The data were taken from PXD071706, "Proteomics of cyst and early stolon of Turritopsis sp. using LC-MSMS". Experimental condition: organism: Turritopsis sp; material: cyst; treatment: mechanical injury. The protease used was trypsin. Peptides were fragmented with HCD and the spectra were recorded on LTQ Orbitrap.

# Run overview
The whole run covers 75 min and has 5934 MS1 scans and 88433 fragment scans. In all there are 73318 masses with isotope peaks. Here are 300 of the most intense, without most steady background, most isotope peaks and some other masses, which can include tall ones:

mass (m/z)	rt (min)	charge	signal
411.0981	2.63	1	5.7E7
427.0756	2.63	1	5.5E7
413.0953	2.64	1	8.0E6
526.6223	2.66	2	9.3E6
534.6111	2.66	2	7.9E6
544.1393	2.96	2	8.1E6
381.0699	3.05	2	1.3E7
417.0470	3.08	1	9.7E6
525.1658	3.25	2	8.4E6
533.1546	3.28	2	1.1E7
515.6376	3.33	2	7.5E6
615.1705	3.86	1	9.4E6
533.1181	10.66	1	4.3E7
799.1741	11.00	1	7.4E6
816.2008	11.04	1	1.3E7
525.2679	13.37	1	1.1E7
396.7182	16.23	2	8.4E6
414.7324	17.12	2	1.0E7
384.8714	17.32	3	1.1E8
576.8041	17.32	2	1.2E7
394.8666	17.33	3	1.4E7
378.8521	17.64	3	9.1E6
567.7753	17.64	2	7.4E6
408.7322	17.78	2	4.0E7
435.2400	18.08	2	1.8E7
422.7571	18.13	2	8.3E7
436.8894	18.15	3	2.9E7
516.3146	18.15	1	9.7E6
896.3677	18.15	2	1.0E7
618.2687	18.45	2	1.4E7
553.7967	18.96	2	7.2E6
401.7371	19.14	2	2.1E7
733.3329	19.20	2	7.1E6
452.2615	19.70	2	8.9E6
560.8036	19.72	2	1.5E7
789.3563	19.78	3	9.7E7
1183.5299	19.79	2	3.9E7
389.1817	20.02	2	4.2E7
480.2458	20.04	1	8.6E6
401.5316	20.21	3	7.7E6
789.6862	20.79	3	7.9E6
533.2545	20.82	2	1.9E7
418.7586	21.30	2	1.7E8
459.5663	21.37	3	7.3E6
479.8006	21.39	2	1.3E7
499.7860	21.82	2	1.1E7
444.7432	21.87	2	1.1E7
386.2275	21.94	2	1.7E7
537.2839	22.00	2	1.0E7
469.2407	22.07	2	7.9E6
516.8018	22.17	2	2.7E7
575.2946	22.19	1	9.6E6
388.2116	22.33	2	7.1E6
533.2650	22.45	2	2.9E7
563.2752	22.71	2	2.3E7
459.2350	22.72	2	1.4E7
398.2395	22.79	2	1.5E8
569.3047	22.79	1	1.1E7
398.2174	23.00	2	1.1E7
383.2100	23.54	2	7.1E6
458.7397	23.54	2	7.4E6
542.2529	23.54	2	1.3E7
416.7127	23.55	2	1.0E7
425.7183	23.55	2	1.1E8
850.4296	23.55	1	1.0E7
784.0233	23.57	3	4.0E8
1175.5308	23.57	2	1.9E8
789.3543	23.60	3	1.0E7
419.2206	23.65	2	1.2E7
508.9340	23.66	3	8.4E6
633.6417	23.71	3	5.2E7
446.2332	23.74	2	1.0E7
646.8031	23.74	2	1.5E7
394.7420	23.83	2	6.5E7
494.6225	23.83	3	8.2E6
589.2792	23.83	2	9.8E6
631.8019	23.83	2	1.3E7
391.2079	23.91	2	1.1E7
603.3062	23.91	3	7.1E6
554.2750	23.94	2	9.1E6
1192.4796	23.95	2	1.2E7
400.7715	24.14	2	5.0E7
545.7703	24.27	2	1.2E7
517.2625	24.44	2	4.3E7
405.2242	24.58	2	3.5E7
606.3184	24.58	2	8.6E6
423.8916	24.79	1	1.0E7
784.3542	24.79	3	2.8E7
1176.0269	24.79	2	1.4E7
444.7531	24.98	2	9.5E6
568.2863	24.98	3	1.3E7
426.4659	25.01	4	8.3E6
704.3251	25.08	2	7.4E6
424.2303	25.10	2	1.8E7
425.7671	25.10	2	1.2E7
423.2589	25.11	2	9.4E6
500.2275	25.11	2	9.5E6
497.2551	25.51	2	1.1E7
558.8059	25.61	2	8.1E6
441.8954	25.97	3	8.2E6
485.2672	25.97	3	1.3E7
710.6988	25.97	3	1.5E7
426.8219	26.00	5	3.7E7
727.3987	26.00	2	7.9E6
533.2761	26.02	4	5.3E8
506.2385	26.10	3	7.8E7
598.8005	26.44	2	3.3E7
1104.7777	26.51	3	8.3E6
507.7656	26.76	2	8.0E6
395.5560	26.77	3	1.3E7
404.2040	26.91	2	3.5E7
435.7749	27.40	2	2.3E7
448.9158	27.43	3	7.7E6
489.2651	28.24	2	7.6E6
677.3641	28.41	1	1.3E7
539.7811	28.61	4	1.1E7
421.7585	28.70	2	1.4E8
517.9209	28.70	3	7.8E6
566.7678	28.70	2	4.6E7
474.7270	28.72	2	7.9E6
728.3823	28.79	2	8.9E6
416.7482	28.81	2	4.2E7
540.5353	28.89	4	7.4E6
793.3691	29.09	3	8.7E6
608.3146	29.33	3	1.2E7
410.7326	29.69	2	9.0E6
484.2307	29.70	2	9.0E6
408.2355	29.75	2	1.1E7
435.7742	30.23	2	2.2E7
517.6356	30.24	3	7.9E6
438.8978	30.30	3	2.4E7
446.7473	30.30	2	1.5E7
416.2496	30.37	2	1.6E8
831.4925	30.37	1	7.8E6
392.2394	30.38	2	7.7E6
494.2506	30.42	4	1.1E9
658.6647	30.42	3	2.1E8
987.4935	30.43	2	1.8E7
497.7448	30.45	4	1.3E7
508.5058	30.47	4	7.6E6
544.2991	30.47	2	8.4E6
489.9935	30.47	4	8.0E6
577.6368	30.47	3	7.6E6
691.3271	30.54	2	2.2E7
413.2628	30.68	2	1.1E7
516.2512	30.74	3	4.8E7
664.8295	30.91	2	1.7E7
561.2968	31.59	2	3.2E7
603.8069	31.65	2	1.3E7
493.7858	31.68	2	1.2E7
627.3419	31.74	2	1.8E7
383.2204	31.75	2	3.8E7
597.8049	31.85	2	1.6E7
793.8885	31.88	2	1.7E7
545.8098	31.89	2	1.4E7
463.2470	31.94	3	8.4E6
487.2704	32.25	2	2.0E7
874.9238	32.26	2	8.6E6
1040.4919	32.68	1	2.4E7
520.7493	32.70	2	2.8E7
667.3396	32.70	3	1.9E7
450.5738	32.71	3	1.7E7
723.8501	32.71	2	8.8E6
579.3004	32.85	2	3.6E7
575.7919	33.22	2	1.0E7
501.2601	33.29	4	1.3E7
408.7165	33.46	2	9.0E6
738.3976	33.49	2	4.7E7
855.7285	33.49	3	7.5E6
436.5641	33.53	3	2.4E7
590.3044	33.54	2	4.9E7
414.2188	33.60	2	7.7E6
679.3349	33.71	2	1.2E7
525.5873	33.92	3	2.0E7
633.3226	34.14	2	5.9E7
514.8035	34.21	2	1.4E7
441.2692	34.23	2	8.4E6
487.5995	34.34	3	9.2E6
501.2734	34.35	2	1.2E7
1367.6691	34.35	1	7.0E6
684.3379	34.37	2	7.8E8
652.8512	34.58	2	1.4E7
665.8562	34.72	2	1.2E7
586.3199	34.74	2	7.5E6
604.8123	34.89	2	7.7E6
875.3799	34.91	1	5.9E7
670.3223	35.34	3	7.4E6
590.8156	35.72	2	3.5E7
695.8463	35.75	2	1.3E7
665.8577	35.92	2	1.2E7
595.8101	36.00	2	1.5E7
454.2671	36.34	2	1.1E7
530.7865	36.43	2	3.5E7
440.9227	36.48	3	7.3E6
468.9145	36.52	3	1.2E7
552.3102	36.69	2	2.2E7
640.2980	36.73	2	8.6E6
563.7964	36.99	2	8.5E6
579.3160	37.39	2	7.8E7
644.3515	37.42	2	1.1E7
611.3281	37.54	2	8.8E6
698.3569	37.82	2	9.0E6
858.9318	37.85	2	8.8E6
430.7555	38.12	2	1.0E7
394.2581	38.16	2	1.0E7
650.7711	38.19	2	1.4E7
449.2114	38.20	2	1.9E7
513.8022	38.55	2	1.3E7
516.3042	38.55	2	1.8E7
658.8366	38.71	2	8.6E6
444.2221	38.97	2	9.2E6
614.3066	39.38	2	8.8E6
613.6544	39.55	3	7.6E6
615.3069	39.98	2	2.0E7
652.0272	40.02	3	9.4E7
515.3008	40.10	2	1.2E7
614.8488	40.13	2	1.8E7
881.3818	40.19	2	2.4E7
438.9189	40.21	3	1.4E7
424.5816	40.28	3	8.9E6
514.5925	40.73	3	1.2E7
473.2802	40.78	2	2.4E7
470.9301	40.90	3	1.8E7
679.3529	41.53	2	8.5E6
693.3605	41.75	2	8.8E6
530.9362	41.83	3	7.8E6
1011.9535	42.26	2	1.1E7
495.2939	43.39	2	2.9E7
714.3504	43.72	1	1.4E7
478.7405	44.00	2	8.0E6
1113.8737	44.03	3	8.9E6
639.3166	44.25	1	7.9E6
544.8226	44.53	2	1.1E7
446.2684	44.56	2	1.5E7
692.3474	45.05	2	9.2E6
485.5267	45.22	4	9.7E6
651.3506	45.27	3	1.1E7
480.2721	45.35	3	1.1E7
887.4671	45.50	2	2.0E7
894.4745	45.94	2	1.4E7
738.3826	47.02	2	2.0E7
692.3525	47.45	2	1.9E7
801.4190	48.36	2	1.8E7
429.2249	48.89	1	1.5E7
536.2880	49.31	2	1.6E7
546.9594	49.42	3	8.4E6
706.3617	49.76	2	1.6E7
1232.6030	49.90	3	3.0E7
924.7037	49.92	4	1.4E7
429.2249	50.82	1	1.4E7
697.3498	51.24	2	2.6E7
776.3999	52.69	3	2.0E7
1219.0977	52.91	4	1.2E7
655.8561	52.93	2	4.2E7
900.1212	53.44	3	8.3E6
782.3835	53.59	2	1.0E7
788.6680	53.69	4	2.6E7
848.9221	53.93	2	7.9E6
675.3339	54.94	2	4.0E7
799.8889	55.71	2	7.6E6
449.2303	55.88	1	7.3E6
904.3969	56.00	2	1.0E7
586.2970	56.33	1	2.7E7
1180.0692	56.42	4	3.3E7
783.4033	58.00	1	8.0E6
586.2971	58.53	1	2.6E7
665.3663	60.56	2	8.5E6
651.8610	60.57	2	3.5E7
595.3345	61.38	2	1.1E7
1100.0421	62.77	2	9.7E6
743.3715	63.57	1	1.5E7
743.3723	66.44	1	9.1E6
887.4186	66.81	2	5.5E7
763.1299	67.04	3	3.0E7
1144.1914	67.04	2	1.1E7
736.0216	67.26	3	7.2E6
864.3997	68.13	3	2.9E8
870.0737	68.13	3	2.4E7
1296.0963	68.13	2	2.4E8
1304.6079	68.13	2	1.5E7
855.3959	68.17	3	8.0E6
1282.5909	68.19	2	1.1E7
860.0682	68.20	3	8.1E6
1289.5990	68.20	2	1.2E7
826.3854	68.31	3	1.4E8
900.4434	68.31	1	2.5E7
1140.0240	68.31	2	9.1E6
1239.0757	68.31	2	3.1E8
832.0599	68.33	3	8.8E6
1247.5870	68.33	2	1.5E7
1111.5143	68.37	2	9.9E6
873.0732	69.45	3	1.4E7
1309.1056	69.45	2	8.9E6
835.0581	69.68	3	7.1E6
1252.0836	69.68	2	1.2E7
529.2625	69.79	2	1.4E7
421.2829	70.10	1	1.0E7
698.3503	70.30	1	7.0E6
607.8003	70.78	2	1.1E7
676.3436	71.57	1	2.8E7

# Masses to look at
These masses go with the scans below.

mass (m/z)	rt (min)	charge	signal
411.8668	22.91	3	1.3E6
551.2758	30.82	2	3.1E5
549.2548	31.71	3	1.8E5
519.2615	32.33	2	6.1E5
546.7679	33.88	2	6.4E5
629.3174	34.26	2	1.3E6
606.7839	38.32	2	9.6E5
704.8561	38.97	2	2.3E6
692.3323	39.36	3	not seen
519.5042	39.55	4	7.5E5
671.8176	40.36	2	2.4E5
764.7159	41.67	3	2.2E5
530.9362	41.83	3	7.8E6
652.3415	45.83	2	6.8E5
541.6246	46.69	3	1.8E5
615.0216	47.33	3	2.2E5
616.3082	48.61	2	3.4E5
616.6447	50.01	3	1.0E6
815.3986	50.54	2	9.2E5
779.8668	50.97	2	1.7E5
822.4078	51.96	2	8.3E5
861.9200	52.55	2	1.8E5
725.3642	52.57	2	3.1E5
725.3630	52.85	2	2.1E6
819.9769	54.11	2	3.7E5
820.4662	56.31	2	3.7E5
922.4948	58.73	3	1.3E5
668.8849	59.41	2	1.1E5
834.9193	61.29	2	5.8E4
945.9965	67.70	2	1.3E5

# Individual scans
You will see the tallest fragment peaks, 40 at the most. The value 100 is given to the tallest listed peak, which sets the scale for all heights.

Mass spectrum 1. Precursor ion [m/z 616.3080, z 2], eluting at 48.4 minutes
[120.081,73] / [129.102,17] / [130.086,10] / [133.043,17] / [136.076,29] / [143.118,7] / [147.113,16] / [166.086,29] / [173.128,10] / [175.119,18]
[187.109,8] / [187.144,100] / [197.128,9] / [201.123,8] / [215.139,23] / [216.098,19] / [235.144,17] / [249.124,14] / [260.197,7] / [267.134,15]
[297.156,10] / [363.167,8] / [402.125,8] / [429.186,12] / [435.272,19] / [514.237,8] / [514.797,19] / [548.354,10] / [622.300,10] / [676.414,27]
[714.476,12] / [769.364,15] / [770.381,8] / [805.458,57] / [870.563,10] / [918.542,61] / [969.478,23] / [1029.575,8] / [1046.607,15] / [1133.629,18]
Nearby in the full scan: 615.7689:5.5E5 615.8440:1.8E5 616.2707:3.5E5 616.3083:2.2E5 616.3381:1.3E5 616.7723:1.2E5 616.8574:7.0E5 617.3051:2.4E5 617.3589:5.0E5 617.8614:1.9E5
Candidate sequences:
  VYSLFFDQGR - good
Fragment matches:
  120.081 immonium F
  136.076 immonium Y
  175.119 y(1)
  235.144 a(2)
  622.300 y(5)
  769.364 y(6)
  969.478 y(8)

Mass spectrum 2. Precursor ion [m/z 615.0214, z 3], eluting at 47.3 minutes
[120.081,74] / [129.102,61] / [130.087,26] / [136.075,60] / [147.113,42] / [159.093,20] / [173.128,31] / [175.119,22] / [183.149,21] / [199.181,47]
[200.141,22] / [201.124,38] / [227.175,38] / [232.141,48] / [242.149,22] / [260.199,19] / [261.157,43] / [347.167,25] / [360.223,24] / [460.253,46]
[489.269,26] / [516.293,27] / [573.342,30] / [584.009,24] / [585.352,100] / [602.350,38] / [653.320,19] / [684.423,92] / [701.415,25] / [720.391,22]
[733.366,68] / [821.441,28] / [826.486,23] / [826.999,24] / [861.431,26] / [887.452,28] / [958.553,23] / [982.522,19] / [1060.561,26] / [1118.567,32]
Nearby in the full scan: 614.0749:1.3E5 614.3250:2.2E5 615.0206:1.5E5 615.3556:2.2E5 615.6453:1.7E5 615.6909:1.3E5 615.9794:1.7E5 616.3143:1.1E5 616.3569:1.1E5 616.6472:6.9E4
Candidate sequences:
  RLPFAVVGSNTVLEVGGK - firm
Fragment matches:
  120.081 immonium F
  129.102 y(1)-H2O
  130.087 y(1)-NH3
  147.113 y(1)
  175.119 b(3)-H2O^2+
  261.157 y(3)
  360.223 y(4)
  489.269 y(5)
  585.352 b(5)
  602.350 y(6)
  684.423 b(6)
  701.415 y(7)
  1060.561 y(11)

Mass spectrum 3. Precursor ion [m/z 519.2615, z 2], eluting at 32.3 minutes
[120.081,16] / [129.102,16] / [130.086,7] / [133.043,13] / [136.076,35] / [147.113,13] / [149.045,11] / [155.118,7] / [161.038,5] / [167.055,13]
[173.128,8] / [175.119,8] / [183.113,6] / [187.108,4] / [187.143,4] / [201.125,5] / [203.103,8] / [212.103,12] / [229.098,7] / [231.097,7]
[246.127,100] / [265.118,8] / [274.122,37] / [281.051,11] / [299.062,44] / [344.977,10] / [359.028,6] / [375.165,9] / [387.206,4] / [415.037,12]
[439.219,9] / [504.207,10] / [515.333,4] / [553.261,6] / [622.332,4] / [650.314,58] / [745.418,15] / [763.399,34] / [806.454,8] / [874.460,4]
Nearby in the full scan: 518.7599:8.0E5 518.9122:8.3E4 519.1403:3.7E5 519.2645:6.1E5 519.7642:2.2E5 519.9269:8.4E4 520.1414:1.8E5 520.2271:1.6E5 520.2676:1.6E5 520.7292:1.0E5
Candidate sequences:
  C[Carbamidomethyl]IIPNYEK with an M+1 precursor - firm
Fragment matches:
  129.102 y(1)-H2O
  130.086 y(1)-NH3
  133.043 a(1)
  136.076 immonium Y
  147.113 y(1)
  212.103 internal PN
  246.127 a(2)
  274.122 b(2)
  375.165 internal PNY
  387.206 b(3)
  439.219 y(3)
  504.207 internal PNYE
  553.261 y(4)
  650.314 y(5)
  763.399 y(6)

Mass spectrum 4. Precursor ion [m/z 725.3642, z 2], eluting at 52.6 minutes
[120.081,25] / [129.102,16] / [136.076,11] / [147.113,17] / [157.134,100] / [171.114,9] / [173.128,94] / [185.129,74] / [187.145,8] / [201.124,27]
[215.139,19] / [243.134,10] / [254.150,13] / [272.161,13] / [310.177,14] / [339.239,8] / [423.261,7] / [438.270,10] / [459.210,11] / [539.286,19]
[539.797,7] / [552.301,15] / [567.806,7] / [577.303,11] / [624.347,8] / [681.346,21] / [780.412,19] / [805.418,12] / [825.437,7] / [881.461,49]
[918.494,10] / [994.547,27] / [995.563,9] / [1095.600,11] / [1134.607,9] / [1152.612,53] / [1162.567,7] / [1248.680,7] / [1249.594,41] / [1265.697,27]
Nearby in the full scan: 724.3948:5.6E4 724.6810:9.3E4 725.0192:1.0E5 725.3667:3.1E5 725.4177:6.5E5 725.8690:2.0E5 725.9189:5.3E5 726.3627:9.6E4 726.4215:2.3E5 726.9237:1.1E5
Candidate sequences:
  TVSDELEVIEGMK - firm
Fragment matches:
  129.102 y(1)-H2O
  147.113 y(1)
  173.128 a(2)
  201.124 b(2)
  577.303 y(5)
  805.418 y(7)
  918.494 y(8)
  1162.567 y(10)
  1249.594 y(11)
Likely also present: AILGTLTVEEIYK/2 at m/z 725.41, with b(2) 185.129, y(2) 310.177, y(3) 423.261, y(4) 552.301, y(5) 681.346, y(6) 780.412, y(7) 881.461, y(8) 994.547, y(9) 1095.600, y(10) 1152.612, y(11) 1265.697

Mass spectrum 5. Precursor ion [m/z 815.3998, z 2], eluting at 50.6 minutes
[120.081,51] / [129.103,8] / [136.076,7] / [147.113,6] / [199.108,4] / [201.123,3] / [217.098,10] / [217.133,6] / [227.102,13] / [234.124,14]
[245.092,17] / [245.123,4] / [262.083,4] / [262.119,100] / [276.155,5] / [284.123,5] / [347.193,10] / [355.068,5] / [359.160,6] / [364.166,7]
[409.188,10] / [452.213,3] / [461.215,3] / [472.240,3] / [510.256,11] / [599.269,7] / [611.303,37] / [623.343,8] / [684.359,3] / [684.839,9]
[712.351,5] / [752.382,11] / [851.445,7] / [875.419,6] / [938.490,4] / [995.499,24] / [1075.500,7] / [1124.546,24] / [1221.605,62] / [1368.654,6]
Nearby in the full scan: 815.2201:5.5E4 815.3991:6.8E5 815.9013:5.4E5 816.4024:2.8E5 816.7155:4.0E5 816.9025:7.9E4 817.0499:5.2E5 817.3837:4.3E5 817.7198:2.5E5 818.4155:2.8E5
Candidate sequences:
  FNFPEGSVELYAEK - firm
Fragment matches:
  120.081 immonium F
  129.103 y(1)-H2O
  136.076 immonium Y
  147.113 y(1)
  199.108 internal PE-CO
  227.102 internal PE
  234.124 a(2)
  245.092 b(2)-NH3
  262.119 b(2)
  276.155 y(2)
  284.123 internal PEG
  347.193 y(3)
  409.188 b(3)
  510.256 y(4)
  599.269 internal PEGSVE
  611.303 y(11)^2+
  623.343 y(5)
  684.839 y(12)^2+
  752.382 y(6)
  851.445 y(7)
  938.490 y(8)
  995.499 y(9)
  1124.546 y(10)
  1221.605 y(11)
  1368.654 y(12)

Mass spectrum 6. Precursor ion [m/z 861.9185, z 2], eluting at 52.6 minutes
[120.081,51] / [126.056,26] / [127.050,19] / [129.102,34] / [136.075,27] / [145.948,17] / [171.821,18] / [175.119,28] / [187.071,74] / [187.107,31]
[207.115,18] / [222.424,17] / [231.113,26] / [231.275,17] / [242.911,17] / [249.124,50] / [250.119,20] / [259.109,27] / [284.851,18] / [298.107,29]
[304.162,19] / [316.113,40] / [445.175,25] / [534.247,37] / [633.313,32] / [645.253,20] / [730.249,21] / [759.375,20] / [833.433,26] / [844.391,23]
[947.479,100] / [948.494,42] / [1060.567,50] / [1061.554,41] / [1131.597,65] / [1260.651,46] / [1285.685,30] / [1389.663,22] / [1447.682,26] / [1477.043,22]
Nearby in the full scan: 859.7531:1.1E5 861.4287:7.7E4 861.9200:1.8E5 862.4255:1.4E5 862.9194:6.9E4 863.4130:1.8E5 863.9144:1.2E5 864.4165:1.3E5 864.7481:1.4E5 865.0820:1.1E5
Candidate sequences:
  EFGEEALNSIELDQ[Deamidated]K - good
Fragment matches:
  120.081 immonium F
  129.102 y(1)-H2O
  187.071 internal GE
  249.124 a(2)
  259.109 b(2)-H2O
  445.175 b(4)-H2O
  633.313 y(5)
  645.253 b(6)-H2O
  833.433 y(7)
  947.479 y(8)
  1060.567 y(9)
  1131.597 y(10)
  1260.651 y(11)
  1389.663 y(12)
  1447.682 b(13)

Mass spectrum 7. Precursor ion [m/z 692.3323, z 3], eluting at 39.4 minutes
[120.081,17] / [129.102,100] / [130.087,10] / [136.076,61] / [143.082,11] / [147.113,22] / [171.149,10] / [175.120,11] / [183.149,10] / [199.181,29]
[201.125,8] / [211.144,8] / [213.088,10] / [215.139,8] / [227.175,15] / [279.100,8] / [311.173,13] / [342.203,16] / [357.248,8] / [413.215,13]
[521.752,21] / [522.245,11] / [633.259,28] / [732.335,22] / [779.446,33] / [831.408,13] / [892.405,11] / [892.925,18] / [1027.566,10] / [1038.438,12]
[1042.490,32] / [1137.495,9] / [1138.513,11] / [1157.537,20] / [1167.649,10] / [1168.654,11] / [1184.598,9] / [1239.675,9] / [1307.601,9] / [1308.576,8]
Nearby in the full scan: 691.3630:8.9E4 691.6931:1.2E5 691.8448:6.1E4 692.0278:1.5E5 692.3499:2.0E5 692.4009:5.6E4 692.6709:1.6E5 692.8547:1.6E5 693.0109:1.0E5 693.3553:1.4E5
Candidate sequences:
  KYPIEHGIVTNWDDMEK - good
Fragment matches:
  129.102 y(1)-H2O
  130.087 y(1)-NH3
  136.076 immonium Y
  147.113 y(1)
  413.215 b(7)^2+
  892.405 y(15)^2+
  1038.438 y(8)
  1137.495 y(9)
  1307.601 y(11)

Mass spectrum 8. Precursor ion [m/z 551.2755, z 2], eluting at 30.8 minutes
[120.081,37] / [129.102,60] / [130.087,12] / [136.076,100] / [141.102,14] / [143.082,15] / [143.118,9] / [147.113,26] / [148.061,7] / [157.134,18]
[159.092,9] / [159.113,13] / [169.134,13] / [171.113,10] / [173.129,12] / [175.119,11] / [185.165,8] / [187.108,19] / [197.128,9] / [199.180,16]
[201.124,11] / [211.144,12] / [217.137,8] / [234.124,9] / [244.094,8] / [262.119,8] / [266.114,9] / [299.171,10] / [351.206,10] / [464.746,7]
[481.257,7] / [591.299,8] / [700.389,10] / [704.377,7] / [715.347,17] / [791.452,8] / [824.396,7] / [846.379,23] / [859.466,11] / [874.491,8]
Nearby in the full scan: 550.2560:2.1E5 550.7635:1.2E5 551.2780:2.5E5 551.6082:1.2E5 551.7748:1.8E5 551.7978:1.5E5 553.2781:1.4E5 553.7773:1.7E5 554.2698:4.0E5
Candidate sequences:
  AALMNQYYK - firm
Fragment matches:
  129.102 y(1)-H2O
  130.087 y(1)-NH3
  136.076 immonium Y
  143.082 b(2)
  147.113 y(1)
  715.347 y(5)
  846.379 y(6)

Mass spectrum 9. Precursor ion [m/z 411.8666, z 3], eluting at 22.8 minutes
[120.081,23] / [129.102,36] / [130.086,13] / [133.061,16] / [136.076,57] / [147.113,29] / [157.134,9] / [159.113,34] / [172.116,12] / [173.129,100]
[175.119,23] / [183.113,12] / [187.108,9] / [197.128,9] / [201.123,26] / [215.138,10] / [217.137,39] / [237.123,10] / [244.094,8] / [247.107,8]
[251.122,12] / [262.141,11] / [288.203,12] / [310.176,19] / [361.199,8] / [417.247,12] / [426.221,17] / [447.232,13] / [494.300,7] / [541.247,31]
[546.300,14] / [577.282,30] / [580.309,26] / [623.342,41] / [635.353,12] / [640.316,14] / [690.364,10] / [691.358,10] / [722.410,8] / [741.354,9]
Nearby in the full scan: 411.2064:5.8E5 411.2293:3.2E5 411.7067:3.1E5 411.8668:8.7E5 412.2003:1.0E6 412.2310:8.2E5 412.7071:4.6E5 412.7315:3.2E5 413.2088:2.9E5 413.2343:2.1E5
Candidate sequences:
  ESIYTVDGGHR - fair
  ESLYTVDGGHR - speculative
Fragment matches (best match):
  136.076 immonium Y
  175.119 y(1)
  426.221 y(4)
  541.247 y(5)
  640.316 y(6)

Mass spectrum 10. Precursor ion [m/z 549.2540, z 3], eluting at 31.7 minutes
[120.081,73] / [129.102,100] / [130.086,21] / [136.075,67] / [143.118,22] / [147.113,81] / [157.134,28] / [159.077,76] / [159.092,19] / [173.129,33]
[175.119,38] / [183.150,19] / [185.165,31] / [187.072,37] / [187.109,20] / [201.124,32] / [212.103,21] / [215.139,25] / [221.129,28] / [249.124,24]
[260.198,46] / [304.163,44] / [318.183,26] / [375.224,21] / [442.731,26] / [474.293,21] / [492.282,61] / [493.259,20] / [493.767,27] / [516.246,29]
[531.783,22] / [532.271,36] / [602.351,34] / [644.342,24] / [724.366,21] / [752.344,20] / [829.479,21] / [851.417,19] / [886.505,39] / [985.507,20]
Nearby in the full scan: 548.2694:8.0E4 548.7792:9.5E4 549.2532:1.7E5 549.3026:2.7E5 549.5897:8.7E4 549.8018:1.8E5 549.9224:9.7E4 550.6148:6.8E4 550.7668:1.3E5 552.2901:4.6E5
Candidate sequences:
  DAEDMVNQVKPDER - good
Fragment matches:
  159.077 a(2)
  175.119 y(1)
  187.072 b(2)
  304.163 y(2)
  493.259 y(8)^2+
  516.246 y(4)
  644.342 y(5)
  985.507 y(8)

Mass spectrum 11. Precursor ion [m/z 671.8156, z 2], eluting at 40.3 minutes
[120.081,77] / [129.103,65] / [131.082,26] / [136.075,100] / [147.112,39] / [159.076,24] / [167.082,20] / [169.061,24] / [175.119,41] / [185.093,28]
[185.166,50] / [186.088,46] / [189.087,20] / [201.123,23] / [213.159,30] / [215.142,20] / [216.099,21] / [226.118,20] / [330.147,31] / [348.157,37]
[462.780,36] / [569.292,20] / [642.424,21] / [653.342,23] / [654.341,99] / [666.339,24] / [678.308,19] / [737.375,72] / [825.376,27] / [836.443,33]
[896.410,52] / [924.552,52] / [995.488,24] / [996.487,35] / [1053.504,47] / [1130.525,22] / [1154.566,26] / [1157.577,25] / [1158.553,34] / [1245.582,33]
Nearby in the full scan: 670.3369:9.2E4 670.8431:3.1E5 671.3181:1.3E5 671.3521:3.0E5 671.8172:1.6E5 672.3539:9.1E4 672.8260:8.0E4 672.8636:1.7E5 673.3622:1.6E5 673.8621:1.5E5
Candidate sequences:
  PSYVAFTSEGER - firm
Fragment matches:
  120.081 immonium F
  136.075 immonium Y
  167.082 b(2)-H2O
  175.119 y(1)
  185.093 b(2)
  330.147 b(3)-H2O
  348.157 b(3)
  678.308 y(6)
  825.376 y(7)
  896.410 y(8)
  995.488 y(9)
  1158.553 y(10)
  1245.582 y(11)

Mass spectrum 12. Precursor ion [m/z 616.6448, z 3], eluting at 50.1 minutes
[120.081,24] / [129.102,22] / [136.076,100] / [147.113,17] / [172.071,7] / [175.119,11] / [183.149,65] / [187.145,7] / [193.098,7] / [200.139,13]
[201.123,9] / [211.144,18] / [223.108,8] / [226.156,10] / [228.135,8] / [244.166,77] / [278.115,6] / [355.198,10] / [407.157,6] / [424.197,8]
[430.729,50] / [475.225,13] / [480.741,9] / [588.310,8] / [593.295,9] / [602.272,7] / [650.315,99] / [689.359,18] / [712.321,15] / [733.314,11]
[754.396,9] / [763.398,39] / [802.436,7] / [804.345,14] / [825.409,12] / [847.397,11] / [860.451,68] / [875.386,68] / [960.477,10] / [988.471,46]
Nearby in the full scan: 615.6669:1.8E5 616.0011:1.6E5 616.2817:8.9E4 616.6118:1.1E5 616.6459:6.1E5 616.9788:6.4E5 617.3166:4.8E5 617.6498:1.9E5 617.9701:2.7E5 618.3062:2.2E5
Candidate sequences: no reliable match

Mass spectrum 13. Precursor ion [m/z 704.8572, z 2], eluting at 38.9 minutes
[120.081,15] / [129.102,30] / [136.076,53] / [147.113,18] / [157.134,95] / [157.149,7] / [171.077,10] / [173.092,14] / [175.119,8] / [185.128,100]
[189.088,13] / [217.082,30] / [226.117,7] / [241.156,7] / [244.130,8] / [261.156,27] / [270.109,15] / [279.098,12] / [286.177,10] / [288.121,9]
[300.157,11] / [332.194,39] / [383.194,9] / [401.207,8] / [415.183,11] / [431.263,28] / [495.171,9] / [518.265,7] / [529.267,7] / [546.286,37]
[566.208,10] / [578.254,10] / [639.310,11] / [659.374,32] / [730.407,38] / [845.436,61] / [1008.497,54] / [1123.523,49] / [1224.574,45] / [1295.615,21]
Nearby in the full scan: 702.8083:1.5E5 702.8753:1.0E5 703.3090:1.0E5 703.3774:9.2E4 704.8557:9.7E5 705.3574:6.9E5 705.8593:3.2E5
Candidate sequences:
  LATDYDALDVANK - firm
Fragment matches:
  129.102 y(1)-H2O
  136.076 immonium Y
  147.113 y(1)
  157.134 a(2)
  173.092 internal AT
  185.128 b(2)
  189.088 internal TD-CO
  217.082 internal TD
  244.130 y(2)-NH3
  261.156 y(2)
  270.109 internal ATD-H2O
  279.098 internal DY
  286.177 b(3)
  288.121 internal ATD
  300.157 internal DAL
  332.194 y(3)
  383.194 b(4)-H2O
  401.207 b(4)
  415.183 internal DALD
  431.263 y(4)
  495.171 internal TDYD
  529.267 y(5)-NH3
  546.286 y(5)
  639.310 y(12)-H2O^2+
  659.374 y(6)
  730.407 y(7)
  845.436 y(8)
  1008.497 y(9)
  1123.523 y(10)
  1224.574 y(11)
  1295.615 y(12)

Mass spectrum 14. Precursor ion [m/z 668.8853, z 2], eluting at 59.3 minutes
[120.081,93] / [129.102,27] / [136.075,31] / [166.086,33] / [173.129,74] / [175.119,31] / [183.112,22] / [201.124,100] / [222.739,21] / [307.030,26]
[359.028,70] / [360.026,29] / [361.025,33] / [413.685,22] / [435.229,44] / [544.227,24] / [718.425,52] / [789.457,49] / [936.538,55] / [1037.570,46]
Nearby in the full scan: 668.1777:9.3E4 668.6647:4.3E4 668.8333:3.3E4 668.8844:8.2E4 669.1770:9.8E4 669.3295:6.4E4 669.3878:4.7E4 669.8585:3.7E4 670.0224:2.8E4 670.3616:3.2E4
Candidate sequences:
  SLVTFAGLLPYR - firm
Fragment matches:
  120.081 immonium F
  136.075 immonium Y
  173.129 a(2)
  175.119 y(1)
  183.112 b(2)-H2O
  201.124 b(2)
  435.229 y(3)
  718.425 y(6)
  789.457 b(8)
  936.538 y(8)
  1037.570 y(9)

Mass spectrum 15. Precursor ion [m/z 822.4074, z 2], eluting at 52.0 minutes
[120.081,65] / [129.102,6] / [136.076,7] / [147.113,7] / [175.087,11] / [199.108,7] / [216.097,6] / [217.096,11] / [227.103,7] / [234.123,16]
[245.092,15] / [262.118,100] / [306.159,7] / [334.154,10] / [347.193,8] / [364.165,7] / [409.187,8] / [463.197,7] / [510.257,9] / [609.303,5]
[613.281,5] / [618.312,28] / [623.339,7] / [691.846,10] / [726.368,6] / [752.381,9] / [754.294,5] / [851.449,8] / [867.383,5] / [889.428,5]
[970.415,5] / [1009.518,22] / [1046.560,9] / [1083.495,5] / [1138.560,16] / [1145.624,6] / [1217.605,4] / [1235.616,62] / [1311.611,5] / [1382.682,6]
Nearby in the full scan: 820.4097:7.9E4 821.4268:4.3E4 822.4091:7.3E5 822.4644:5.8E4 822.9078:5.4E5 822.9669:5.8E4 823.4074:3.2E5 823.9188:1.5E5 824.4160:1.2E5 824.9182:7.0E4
Candidate sequences: unassigned

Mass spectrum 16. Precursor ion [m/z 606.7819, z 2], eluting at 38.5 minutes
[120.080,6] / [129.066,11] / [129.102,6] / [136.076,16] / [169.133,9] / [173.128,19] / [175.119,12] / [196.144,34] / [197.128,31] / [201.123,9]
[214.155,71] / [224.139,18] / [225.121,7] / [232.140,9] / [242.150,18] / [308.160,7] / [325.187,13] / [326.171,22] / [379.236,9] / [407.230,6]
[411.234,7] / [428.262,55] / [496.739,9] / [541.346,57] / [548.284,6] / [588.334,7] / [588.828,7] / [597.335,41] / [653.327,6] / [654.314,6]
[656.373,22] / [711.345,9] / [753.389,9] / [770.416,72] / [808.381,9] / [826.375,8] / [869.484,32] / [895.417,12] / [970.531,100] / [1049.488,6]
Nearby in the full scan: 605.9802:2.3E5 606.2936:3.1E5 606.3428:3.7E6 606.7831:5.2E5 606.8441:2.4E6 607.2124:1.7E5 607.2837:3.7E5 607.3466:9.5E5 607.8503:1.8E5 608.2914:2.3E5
Candidate sequences:
  YGPSFDEIER - good
Fragment matches:
  120.080 immonium F
  136.076 immonium Y
  175.119 y(1)
  496.739 y(8)^2+
  808.381 y(6)
  895.417 y(7)
  1049.488 y(9)

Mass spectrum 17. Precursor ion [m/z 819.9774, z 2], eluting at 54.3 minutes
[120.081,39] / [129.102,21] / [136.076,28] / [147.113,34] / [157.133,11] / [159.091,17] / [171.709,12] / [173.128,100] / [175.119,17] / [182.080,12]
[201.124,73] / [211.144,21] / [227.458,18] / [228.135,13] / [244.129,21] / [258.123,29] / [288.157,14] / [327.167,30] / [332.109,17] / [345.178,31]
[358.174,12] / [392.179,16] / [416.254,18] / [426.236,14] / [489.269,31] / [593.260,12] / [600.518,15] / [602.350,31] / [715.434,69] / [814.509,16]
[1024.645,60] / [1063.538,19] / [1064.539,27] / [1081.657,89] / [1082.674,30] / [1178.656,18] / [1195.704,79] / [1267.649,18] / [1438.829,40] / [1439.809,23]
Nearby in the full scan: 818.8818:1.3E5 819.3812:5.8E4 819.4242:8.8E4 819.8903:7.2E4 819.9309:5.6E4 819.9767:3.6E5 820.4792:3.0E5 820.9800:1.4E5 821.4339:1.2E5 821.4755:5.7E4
Candidate sequences:
  TVSGVNGPLVILDQVK - firm
Fragment matches:
  129.102 y(1)-H2O
  147.113 y(1)
  173.128 a(2)
  201.124 b(2)
  211.144 internal PL
  228.135 internal QV
  244.129 internal VSG
  288.157 b(3)
  327.167 b(4)-H2O
  345.178 b(4)
  358.174 internal SGVN
  426.236 b(5)-H2O
  489.269 y(4)
  602.350 y(5)
  715.434 y(6)
  814.509 y(7)
  1024.645 y(9)
  1081.657 y(10)
  1195.704 y(11)
  1438.829 y(14)

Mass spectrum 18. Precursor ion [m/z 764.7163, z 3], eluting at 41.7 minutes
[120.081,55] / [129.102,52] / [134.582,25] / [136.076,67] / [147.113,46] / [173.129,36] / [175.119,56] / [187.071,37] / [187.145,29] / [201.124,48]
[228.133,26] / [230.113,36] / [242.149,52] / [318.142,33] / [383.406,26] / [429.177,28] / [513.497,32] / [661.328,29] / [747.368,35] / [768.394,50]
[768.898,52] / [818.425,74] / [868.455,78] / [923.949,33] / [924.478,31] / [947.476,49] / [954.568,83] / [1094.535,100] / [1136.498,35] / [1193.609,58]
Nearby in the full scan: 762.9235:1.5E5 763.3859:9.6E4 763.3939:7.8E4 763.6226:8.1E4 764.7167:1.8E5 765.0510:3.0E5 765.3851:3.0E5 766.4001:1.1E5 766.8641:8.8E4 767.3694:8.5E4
Candidate sequences:
  ADNQQTVTIQVFEGERPMTK - firm
Fragment matches:
  120.081 immonium F
  129.102 y(1)-H2O
  147.113 y(1)
  173.129 internal TV-CO
  187.071 b(2)
  201.124 internal TV
  228.133 internal QV
  230.113 y(4)-NH3^2+
  242.149 internal IQ
  429.177 b(4)
  661.328 y(11)^2+
  768.394 y(13)^2+
  768.898 y(13)^2+ iso1
  818.425 y(7)
  868.455 y(15)^2+
  947.476 y(8)
  1094.535 y(9)
  1193.609 y(10)

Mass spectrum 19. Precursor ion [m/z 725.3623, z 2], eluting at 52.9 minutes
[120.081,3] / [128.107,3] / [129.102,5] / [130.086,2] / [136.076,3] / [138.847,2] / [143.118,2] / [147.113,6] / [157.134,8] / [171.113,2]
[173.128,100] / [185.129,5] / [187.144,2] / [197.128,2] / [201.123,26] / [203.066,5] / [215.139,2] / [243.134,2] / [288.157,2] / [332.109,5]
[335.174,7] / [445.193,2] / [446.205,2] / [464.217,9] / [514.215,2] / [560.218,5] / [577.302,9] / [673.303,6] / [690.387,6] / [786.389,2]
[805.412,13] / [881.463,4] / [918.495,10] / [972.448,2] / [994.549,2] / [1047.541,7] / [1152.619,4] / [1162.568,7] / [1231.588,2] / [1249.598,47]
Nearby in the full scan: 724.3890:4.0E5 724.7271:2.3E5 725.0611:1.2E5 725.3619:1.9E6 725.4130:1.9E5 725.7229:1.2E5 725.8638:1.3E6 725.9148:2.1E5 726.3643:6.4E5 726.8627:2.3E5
Same precursor as scan 4 and at about the same time. The peaks in common include scan 4's b(2), y(1), y(5), y(7), y(8), y(10) and y(11).
Candidate sequences:
  TVSDELEVIEGMK - firm
Fragment matches:
  129.102 y(1)-H2O
  130.086 y(1)-NH3
  147.113 y(1)
  173.128 a(2)
  201.123 b(2)
  203.066 internal SD
  215.139 internal EL-CO
  243.134 internal EL
  288.157 b(3)
  332.109 internal SDE
  335.174 y(3)
  445.193 internal SDEL
  446.205 y(4)-H2O
  464.217 y(4)
  514.215 b(5)-H2O
  577.302 y(5)
  805.412 y(7)
  918.495 y(8)
  1047.541 y(9)
  1162.568 y(10)
  1231.588 y(11)-H2O
  1249.598 y(11)

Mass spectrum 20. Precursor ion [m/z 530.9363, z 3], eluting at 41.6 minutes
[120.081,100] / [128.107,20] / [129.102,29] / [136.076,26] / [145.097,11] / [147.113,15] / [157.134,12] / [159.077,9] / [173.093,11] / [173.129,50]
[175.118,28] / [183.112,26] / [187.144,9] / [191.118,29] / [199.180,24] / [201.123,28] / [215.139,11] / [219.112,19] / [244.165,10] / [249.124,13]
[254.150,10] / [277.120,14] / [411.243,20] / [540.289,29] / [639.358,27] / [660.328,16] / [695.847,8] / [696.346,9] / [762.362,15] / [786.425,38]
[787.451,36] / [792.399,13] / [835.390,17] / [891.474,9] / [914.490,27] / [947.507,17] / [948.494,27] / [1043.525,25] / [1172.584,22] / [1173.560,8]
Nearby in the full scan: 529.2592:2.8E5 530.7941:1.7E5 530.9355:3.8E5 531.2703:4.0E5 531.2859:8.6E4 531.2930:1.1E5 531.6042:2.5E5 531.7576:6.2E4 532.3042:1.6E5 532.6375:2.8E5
Candidate sequences: no peptide assigned

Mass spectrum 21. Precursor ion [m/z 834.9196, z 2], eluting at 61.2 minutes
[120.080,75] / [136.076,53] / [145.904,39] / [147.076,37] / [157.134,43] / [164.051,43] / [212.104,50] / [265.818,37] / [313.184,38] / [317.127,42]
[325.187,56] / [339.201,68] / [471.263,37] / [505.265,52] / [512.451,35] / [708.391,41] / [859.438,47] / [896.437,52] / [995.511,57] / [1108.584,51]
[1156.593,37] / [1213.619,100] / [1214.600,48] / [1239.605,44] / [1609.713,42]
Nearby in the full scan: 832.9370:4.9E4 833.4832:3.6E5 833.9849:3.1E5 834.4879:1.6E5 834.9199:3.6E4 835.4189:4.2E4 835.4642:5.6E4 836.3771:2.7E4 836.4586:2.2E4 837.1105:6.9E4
Candidate sequences:
  GAMGIMLVYDITQEK - good
Fragment matches:
  136.076 immonium Y
  317.127 b(4)
  505.265 y(4)
  896.437 y(7)
  995.511 y(8)
  1108.584 y(9)
  1239.605 y(10)

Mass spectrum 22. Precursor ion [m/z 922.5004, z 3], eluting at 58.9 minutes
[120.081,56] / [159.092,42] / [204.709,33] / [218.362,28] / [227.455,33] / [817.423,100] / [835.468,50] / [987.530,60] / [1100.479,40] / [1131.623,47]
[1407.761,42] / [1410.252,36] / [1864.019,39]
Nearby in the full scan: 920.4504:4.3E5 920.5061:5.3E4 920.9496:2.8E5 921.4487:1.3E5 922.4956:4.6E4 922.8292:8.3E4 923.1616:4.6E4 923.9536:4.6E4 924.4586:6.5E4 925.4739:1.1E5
Candidate sequences: unknown

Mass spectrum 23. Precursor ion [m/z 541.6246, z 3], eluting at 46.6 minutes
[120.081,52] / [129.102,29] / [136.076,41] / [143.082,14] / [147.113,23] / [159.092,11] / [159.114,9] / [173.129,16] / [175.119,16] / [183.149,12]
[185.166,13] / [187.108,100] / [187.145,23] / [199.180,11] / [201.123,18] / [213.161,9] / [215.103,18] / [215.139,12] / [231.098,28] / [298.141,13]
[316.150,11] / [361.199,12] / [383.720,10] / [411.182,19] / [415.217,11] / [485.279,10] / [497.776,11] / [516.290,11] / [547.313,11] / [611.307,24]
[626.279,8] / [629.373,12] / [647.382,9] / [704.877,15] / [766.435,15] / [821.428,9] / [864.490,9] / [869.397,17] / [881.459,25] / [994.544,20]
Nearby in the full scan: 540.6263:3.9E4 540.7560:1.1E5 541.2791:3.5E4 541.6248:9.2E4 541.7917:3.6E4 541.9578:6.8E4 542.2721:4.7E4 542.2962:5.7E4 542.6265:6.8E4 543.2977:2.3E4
Candidate sequences:
  DVDSLVIDHIQVNR - firm
Fragment matches:
  175.119 y(1)
  187.108 a(2)
  215.103 b(2)
  298.141 internal DSL-H2O
  316.150 internal DSL
  383.720 y(6)^2+
  415.217 internal VDSL
  497.776 y(8)^2+
  516.290 y(4)
  547.313 y(9)^2+
  611.307 b(6)-H2O
  629.373 y(5)
  704.877 y(12)^2+
  766.435 y(6)
  881.459 y(7)
  994.544 y(8)

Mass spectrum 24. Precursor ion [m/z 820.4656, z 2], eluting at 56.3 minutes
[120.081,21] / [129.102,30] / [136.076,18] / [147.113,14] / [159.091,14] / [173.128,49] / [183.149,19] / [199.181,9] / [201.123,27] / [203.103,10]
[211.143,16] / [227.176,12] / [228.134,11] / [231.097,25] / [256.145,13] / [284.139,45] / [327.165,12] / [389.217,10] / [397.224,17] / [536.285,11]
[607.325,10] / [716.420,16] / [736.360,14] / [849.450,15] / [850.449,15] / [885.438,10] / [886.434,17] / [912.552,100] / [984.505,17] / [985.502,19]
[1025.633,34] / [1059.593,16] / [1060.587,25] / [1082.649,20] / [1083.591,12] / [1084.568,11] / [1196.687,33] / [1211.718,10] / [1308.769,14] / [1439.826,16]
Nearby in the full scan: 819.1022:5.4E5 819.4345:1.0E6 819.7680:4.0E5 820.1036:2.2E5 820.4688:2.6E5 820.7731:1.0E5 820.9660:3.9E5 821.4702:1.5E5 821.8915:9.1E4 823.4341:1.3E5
Compared with scan 17, this peptide measures about 0.98 Da heavier. The peaks in common include scan 17's b(2) and y(1). Moved by the same mass: that scan's y(6) to 716.420, y(9) to 1025.633, y(10) to 1082.649, y(11) to 1196.687, y(14) to 1439.826.
Candidate sequences:
  TVSGVNGPLVILDQ[Deamidated]VK - good
Fragment matches:
  129.102 y(1)-H2O
  147.113 y(1)
  173.128 a(2)
  201.123 b(2)
  327.165 b(4)-H2O
  716.420 y(6)
  1025.633 y(9)
  1082.649 y(10)
  1196.687 y(11)
  1439.826 y(14)

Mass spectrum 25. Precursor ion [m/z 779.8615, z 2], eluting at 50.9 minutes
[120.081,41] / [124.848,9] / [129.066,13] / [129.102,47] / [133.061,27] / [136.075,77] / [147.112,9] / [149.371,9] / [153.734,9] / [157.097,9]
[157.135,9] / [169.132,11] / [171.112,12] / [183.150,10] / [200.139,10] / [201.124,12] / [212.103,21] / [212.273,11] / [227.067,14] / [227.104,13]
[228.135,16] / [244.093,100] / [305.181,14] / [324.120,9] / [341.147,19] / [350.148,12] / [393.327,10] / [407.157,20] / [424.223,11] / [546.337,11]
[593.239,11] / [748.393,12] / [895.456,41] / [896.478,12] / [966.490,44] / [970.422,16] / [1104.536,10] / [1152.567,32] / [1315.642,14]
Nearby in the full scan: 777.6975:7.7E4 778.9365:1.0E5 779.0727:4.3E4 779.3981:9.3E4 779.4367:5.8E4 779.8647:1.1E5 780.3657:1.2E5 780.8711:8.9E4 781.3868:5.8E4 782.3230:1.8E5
Candidate sequences:
  DQYWAFSDIQTGK - firm
Fragment matches:
  120.081 immonium F
  129.102 y(1)-H2O
  136.075 immonium Y
  147.112 y(1)
  227.067 b(2)-NH3
  244.093 b(2)
  305.181 y(3)
  350.148 internal YW
  407.157 b(3)
  593.239 b(4)
  748.393 y(7)
  895.456 y(8)
  966.490 y(9)
  1152.567 y(10)
  1315.642 y(11)

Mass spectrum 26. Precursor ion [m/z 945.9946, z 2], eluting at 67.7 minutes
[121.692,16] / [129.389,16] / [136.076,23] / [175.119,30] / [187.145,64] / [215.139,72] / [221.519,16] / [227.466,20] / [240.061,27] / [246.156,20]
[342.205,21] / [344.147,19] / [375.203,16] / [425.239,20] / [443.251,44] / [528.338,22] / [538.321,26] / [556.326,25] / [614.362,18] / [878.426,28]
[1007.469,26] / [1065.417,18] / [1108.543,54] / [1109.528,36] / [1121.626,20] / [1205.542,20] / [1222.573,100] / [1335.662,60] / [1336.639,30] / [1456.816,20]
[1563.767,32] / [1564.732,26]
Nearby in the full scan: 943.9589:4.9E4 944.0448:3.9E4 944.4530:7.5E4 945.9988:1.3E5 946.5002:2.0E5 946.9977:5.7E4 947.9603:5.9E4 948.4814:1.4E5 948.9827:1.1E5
Candidate sequences:
  TLLDLLNTENELFEAR - firm
Fragment matches:
  175.119 y(1)
  187.145 a(2)
  215.139 b(2)
  246.156 y(2)
  342.205 internal LLD
  375.203 y(3)
  425.239 b(4)-H2O
  443.251 b(4)
  528.338 a(5)
  538.321 b(5)-H2O
  556.326 b(5)
  878.426 y(7)
  1007.469 y(8)
  1108.543 y(9)
  1205.542 y(10)-NH3
  1222.573 y(10)
  1335.662 y(11)
  1563.767 y(13)

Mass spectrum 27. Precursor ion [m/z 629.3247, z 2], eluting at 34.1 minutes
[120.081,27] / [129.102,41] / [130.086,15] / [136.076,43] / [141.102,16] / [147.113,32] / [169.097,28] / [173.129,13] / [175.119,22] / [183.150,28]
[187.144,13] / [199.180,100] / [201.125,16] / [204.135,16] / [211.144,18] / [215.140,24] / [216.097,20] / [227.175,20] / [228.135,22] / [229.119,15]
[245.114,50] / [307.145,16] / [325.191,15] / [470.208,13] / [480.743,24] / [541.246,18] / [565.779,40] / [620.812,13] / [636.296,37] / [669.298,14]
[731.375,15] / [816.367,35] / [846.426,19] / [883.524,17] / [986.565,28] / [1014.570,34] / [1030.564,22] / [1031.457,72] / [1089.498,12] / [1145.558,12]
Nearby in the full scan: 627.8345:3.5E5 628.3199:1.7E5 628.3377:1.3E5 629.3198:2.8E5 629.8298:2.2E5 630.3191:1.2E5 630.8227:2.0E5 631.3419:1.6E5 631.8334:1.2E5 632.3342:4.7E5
Candidate sequences:
  IISQFQAYC[Carbamidomethyl]K - firm
Fragment matches:
  120.081 immonium F
  129.102 y(1)-H2O
  130.086 y(1)-NH3
  136.076 immonium Y
  147.113 y(1)
  173.129 internal IS-CO
  199.180 a(2)
  201.125 internal IS
  216.097 internal SQ
  227.175 b(2)
  307.145 y(2)
  470.208 y(3)
  541.246 y(4)
  620.812 precursor-NH3^2+
  669.298 y(5)
  816.367 y(6)
  1031.457 y(8)

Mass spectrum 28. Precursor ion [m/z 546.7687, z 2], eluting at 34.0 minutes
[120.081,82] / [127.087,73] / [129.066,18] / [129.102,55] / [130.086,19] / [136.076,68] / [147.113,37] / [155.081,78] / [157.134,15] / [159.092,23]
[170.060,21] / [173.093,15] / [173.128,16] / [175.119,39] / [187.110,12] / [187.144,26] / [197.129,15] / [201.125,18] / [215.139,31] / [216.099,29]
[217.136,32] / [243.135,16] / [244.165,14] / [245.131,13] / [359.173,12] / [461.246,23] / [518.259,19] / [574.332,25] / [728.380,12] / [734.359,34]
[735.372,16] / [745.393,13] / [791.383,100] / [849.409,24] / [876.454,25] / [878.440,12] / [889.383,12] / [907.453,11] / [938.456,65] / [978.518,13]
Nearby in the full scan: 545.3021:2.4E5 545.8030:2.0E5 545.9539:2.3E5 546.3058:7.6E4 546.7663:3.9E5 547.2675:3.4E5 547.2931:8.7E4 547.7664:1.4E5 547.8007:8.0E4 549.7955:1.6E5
Candidate sequences:
  GPFGC[Carbamidomethyl]LTNAR - firm
Fragment matches:
  120.081 immonium F
  127.087 a(2)
  155.081 b(2)
  175.119 y(1)
  187.144 internal LT-CO
  197.129 internal LT-H2O
  215.139 internal LT
  216.099 internal TN
  359.173 b(4)
  461.246 y(4)
  518.259 y(9)^2+
  574.332 y(5)
  734.359 y(6)
  791.383 y(7)
  938.456 y(8)

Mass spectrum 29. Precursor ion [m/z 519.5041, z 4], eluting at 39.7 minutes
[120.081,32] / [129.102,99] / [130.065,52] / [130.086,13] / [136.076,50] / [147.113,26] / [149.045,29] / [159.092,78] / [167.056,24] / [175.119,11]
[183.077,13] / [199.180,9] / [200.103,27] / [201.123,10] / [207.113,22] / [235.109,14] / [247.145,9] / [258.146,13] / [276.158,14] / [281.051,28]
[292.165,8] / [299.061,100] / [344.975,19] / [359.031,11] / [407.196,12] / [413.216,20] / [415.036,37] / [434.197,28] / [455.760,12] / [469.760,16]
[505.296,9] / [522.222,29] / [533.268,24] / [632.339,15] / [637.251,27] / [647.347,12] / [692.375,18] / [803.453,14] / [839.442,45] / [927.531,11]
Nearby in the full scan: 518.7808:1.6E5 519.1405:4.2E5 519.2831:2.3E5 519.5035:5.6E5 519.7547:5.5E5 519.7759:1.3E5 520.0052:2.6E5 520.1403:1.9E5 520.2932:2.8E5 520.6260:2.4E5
Candidate sequences:
  KYPIEHGIVTNWDDMEK - firm
Fragment matches:
  129.102 y(1)-H2O
  130.086 y(1)-NH3
  136.076 immonium Y
  147.113 y(1)
  159.092 immonium W
  258.146 y(2)-H2O
  276.158 y(2)
  292.165 b(2)
  407.196 y(3)
  413.216 b(7)^2+
  469.760 b(8)^2+
  522.222 y(4)
  637.251 y(5)
  647.347 internal PIEHGI

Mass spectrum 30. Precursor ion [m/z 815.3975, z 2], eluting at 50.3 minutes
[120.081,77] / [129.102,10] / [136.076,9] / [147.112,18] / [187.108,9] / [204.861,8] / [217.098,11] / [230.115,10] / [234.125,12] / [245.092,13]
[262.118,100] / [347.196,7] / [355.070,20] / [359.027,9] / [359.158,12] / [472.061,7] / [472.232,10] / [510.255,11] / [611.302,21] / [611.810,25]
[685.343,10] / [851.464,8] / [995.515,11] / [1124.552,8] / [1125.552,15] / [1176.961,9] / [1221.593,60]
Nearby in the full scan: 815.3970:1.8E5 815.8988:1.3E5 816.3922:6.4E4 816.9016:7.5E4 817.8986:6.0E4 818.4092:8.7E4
Same precursor as scan 5 and at about the same time. Shared peaks include that scan's y(1), y(3), y(4), y(7), y(9), y(10), y(11) and y(11)^2+.
Candidate sequences:
  FNFPEGSVELYAEK - firm
Fragment matches:
  120.081 immonium F
  129.102 y(1)-H2O
  136.076 immonium Y
  147.112 y(1)
  187.108 internal SV
  234.125 a(2)
  245.092 b(2)-NH3
  262.118 b(2)
  347.196 y(3)
  510.255 y(4)
  611.302 y(11)^2+
  851.464 y(7)
  995.515 y(9)
  1124.552 y(10)
  1221.593 y(11)

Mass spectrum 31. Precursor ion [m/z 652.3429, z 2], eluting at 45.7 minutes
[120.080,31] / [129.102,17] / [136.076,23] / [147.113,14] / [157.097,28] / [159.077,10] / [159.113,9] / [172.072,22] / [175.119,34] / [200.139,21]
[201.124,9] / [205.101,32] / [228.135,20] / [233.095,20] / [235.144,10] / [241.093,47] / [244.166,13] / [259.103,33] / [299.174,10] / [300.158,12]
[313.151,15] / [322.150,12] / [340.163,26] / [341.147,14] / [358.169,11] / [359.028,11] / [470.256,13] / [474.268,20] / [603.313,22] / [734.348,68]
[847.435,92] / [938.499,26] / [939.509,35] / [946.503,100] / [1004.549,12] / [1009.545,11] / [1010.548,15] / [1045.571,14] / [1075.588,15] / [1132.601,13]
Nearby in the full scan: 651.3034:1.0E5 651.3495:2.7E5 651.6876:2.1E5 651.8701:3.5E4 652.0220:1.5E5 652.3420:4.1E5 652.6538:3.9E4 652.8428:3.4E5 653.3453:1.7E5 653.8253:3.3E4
Candidate sequences:
  GNSVVLMEALDR - firm
Fragment matches:
  172.072 b(2)
  175.119 y(1)
  241.093 b(3)-H2O
  259.103 b(3)
  300.158 internal ALD
  340.163 b(4)-H2O
  341.147 b(4)-NH3
  358.169 b(4)
  474.268 y(4)
  603.313 y(5)
  734.348 y(6)
  847.435 y(7)
  946.503 y(8)
  1045.571 y(9)
  1132.601 y(10)

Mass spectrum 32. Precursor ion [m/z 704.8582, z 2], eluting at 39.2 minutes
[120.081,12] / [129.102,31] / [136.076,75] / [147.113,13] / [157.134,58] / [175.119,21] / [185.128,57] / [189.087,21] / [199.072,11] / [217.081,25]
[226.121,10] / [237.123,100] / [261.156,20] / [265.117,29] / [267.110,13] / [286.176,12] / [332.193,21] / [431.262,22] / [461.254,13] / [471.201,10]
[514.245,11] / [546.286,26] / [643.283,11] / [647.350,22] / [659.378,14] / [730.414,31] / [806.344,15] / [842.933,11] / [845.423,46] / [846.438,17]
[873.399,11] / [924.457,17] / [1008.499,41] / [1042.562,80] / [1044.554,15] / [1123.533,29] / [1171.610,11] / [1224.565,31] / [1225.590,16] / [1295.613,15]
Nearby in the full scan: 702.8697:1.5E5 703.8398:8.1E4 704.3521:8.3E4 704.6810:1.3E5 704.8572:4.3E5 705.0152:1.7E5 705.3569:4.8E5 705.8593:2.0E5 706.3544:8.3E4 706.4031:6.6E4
Same precursor as scan 13 and at about the same time. Shared peaks include that scan's y(5), y(6), y(7), y(8), y(9), y(10), y(11) and y(12).
Candidate sequences:
  LATDYDALDVANK - firm
Fragment matches:
  129.102 y(1)-H2O
  136.076 immonium Y
  147.113 y(1)
  157.134 a(2)
  185.128 b(2)
  189.087 internal TD-CO
  199.072 internal TD-H2O
  217.081 internal TD
  261.156 y(2)
  286.176 b(3)
  332.193 y(3)
  431.262 y(4)
  546.286 y(5)
  659.378 y(6)
  730.414 y(7)
  845.423 y(8)
  1008.499 y(9)
  1123.533 y(10)
  1224.565 y(11)
  1295.613 y(12)

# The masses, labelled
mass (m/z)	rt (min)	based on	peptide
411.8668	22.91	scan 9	ESIYTVDGGHR (I or L uncertain)
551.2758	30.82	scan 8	AALMNQYYK
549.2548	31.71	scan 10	DAEDMVNQVKPDER
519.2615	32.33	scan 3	C[Carbamidomethyl]IIPNYEK with an M+1 precursor
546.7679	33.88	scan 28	GPFGC[Carbamidomethyl]LTNAR
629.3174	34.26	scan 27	IISQFQAYC[Carbamidomethyl]K
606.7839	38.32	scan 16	YGPSFDEIER
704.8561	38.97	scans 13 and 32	LATDYDALDVANK
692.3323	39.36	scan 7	KYPIEHGIVTNWDDMEK
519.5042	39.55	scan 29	KYPIEHGIVTNWDDMEK
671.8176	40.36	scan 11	PSYVAFTSEGER
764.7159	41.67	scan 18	ADNQQTVTIQVFEGERPMTK
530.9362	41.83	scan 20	unknown
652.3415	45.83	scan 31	GNSVVLMEALDR
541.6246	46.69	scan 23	DVDSLVIDHIQVNR
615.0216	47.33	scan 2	RLPFAVVGSNTVLEVGGK
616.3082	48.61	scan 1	VYSLFFDQGR
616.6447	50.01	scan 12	unknown
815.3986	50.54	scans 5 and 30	FNFPEGSVELYAEK
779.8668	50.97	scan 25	DQYWAFSDIQTGK
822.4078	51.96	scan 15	unknown
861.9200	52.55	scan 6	EFGEEALNSIELDQ[Deamidated]K
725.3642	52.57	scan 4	TVSDELEVIEGMK
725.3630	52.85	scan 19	TVSDELEVIEGMK
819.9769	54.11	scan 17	TVSGVNGPLVILDQVK
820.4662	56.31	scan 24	TVSGVNGPLVILDQ[Deamidated]VK
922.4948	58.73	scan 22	unknown
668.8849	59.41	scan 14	SLVTFAGLLPYR
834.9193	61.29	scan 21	GAMGIMLVYDITQEK
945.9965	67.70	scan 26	TLLDLLNTENELFEAR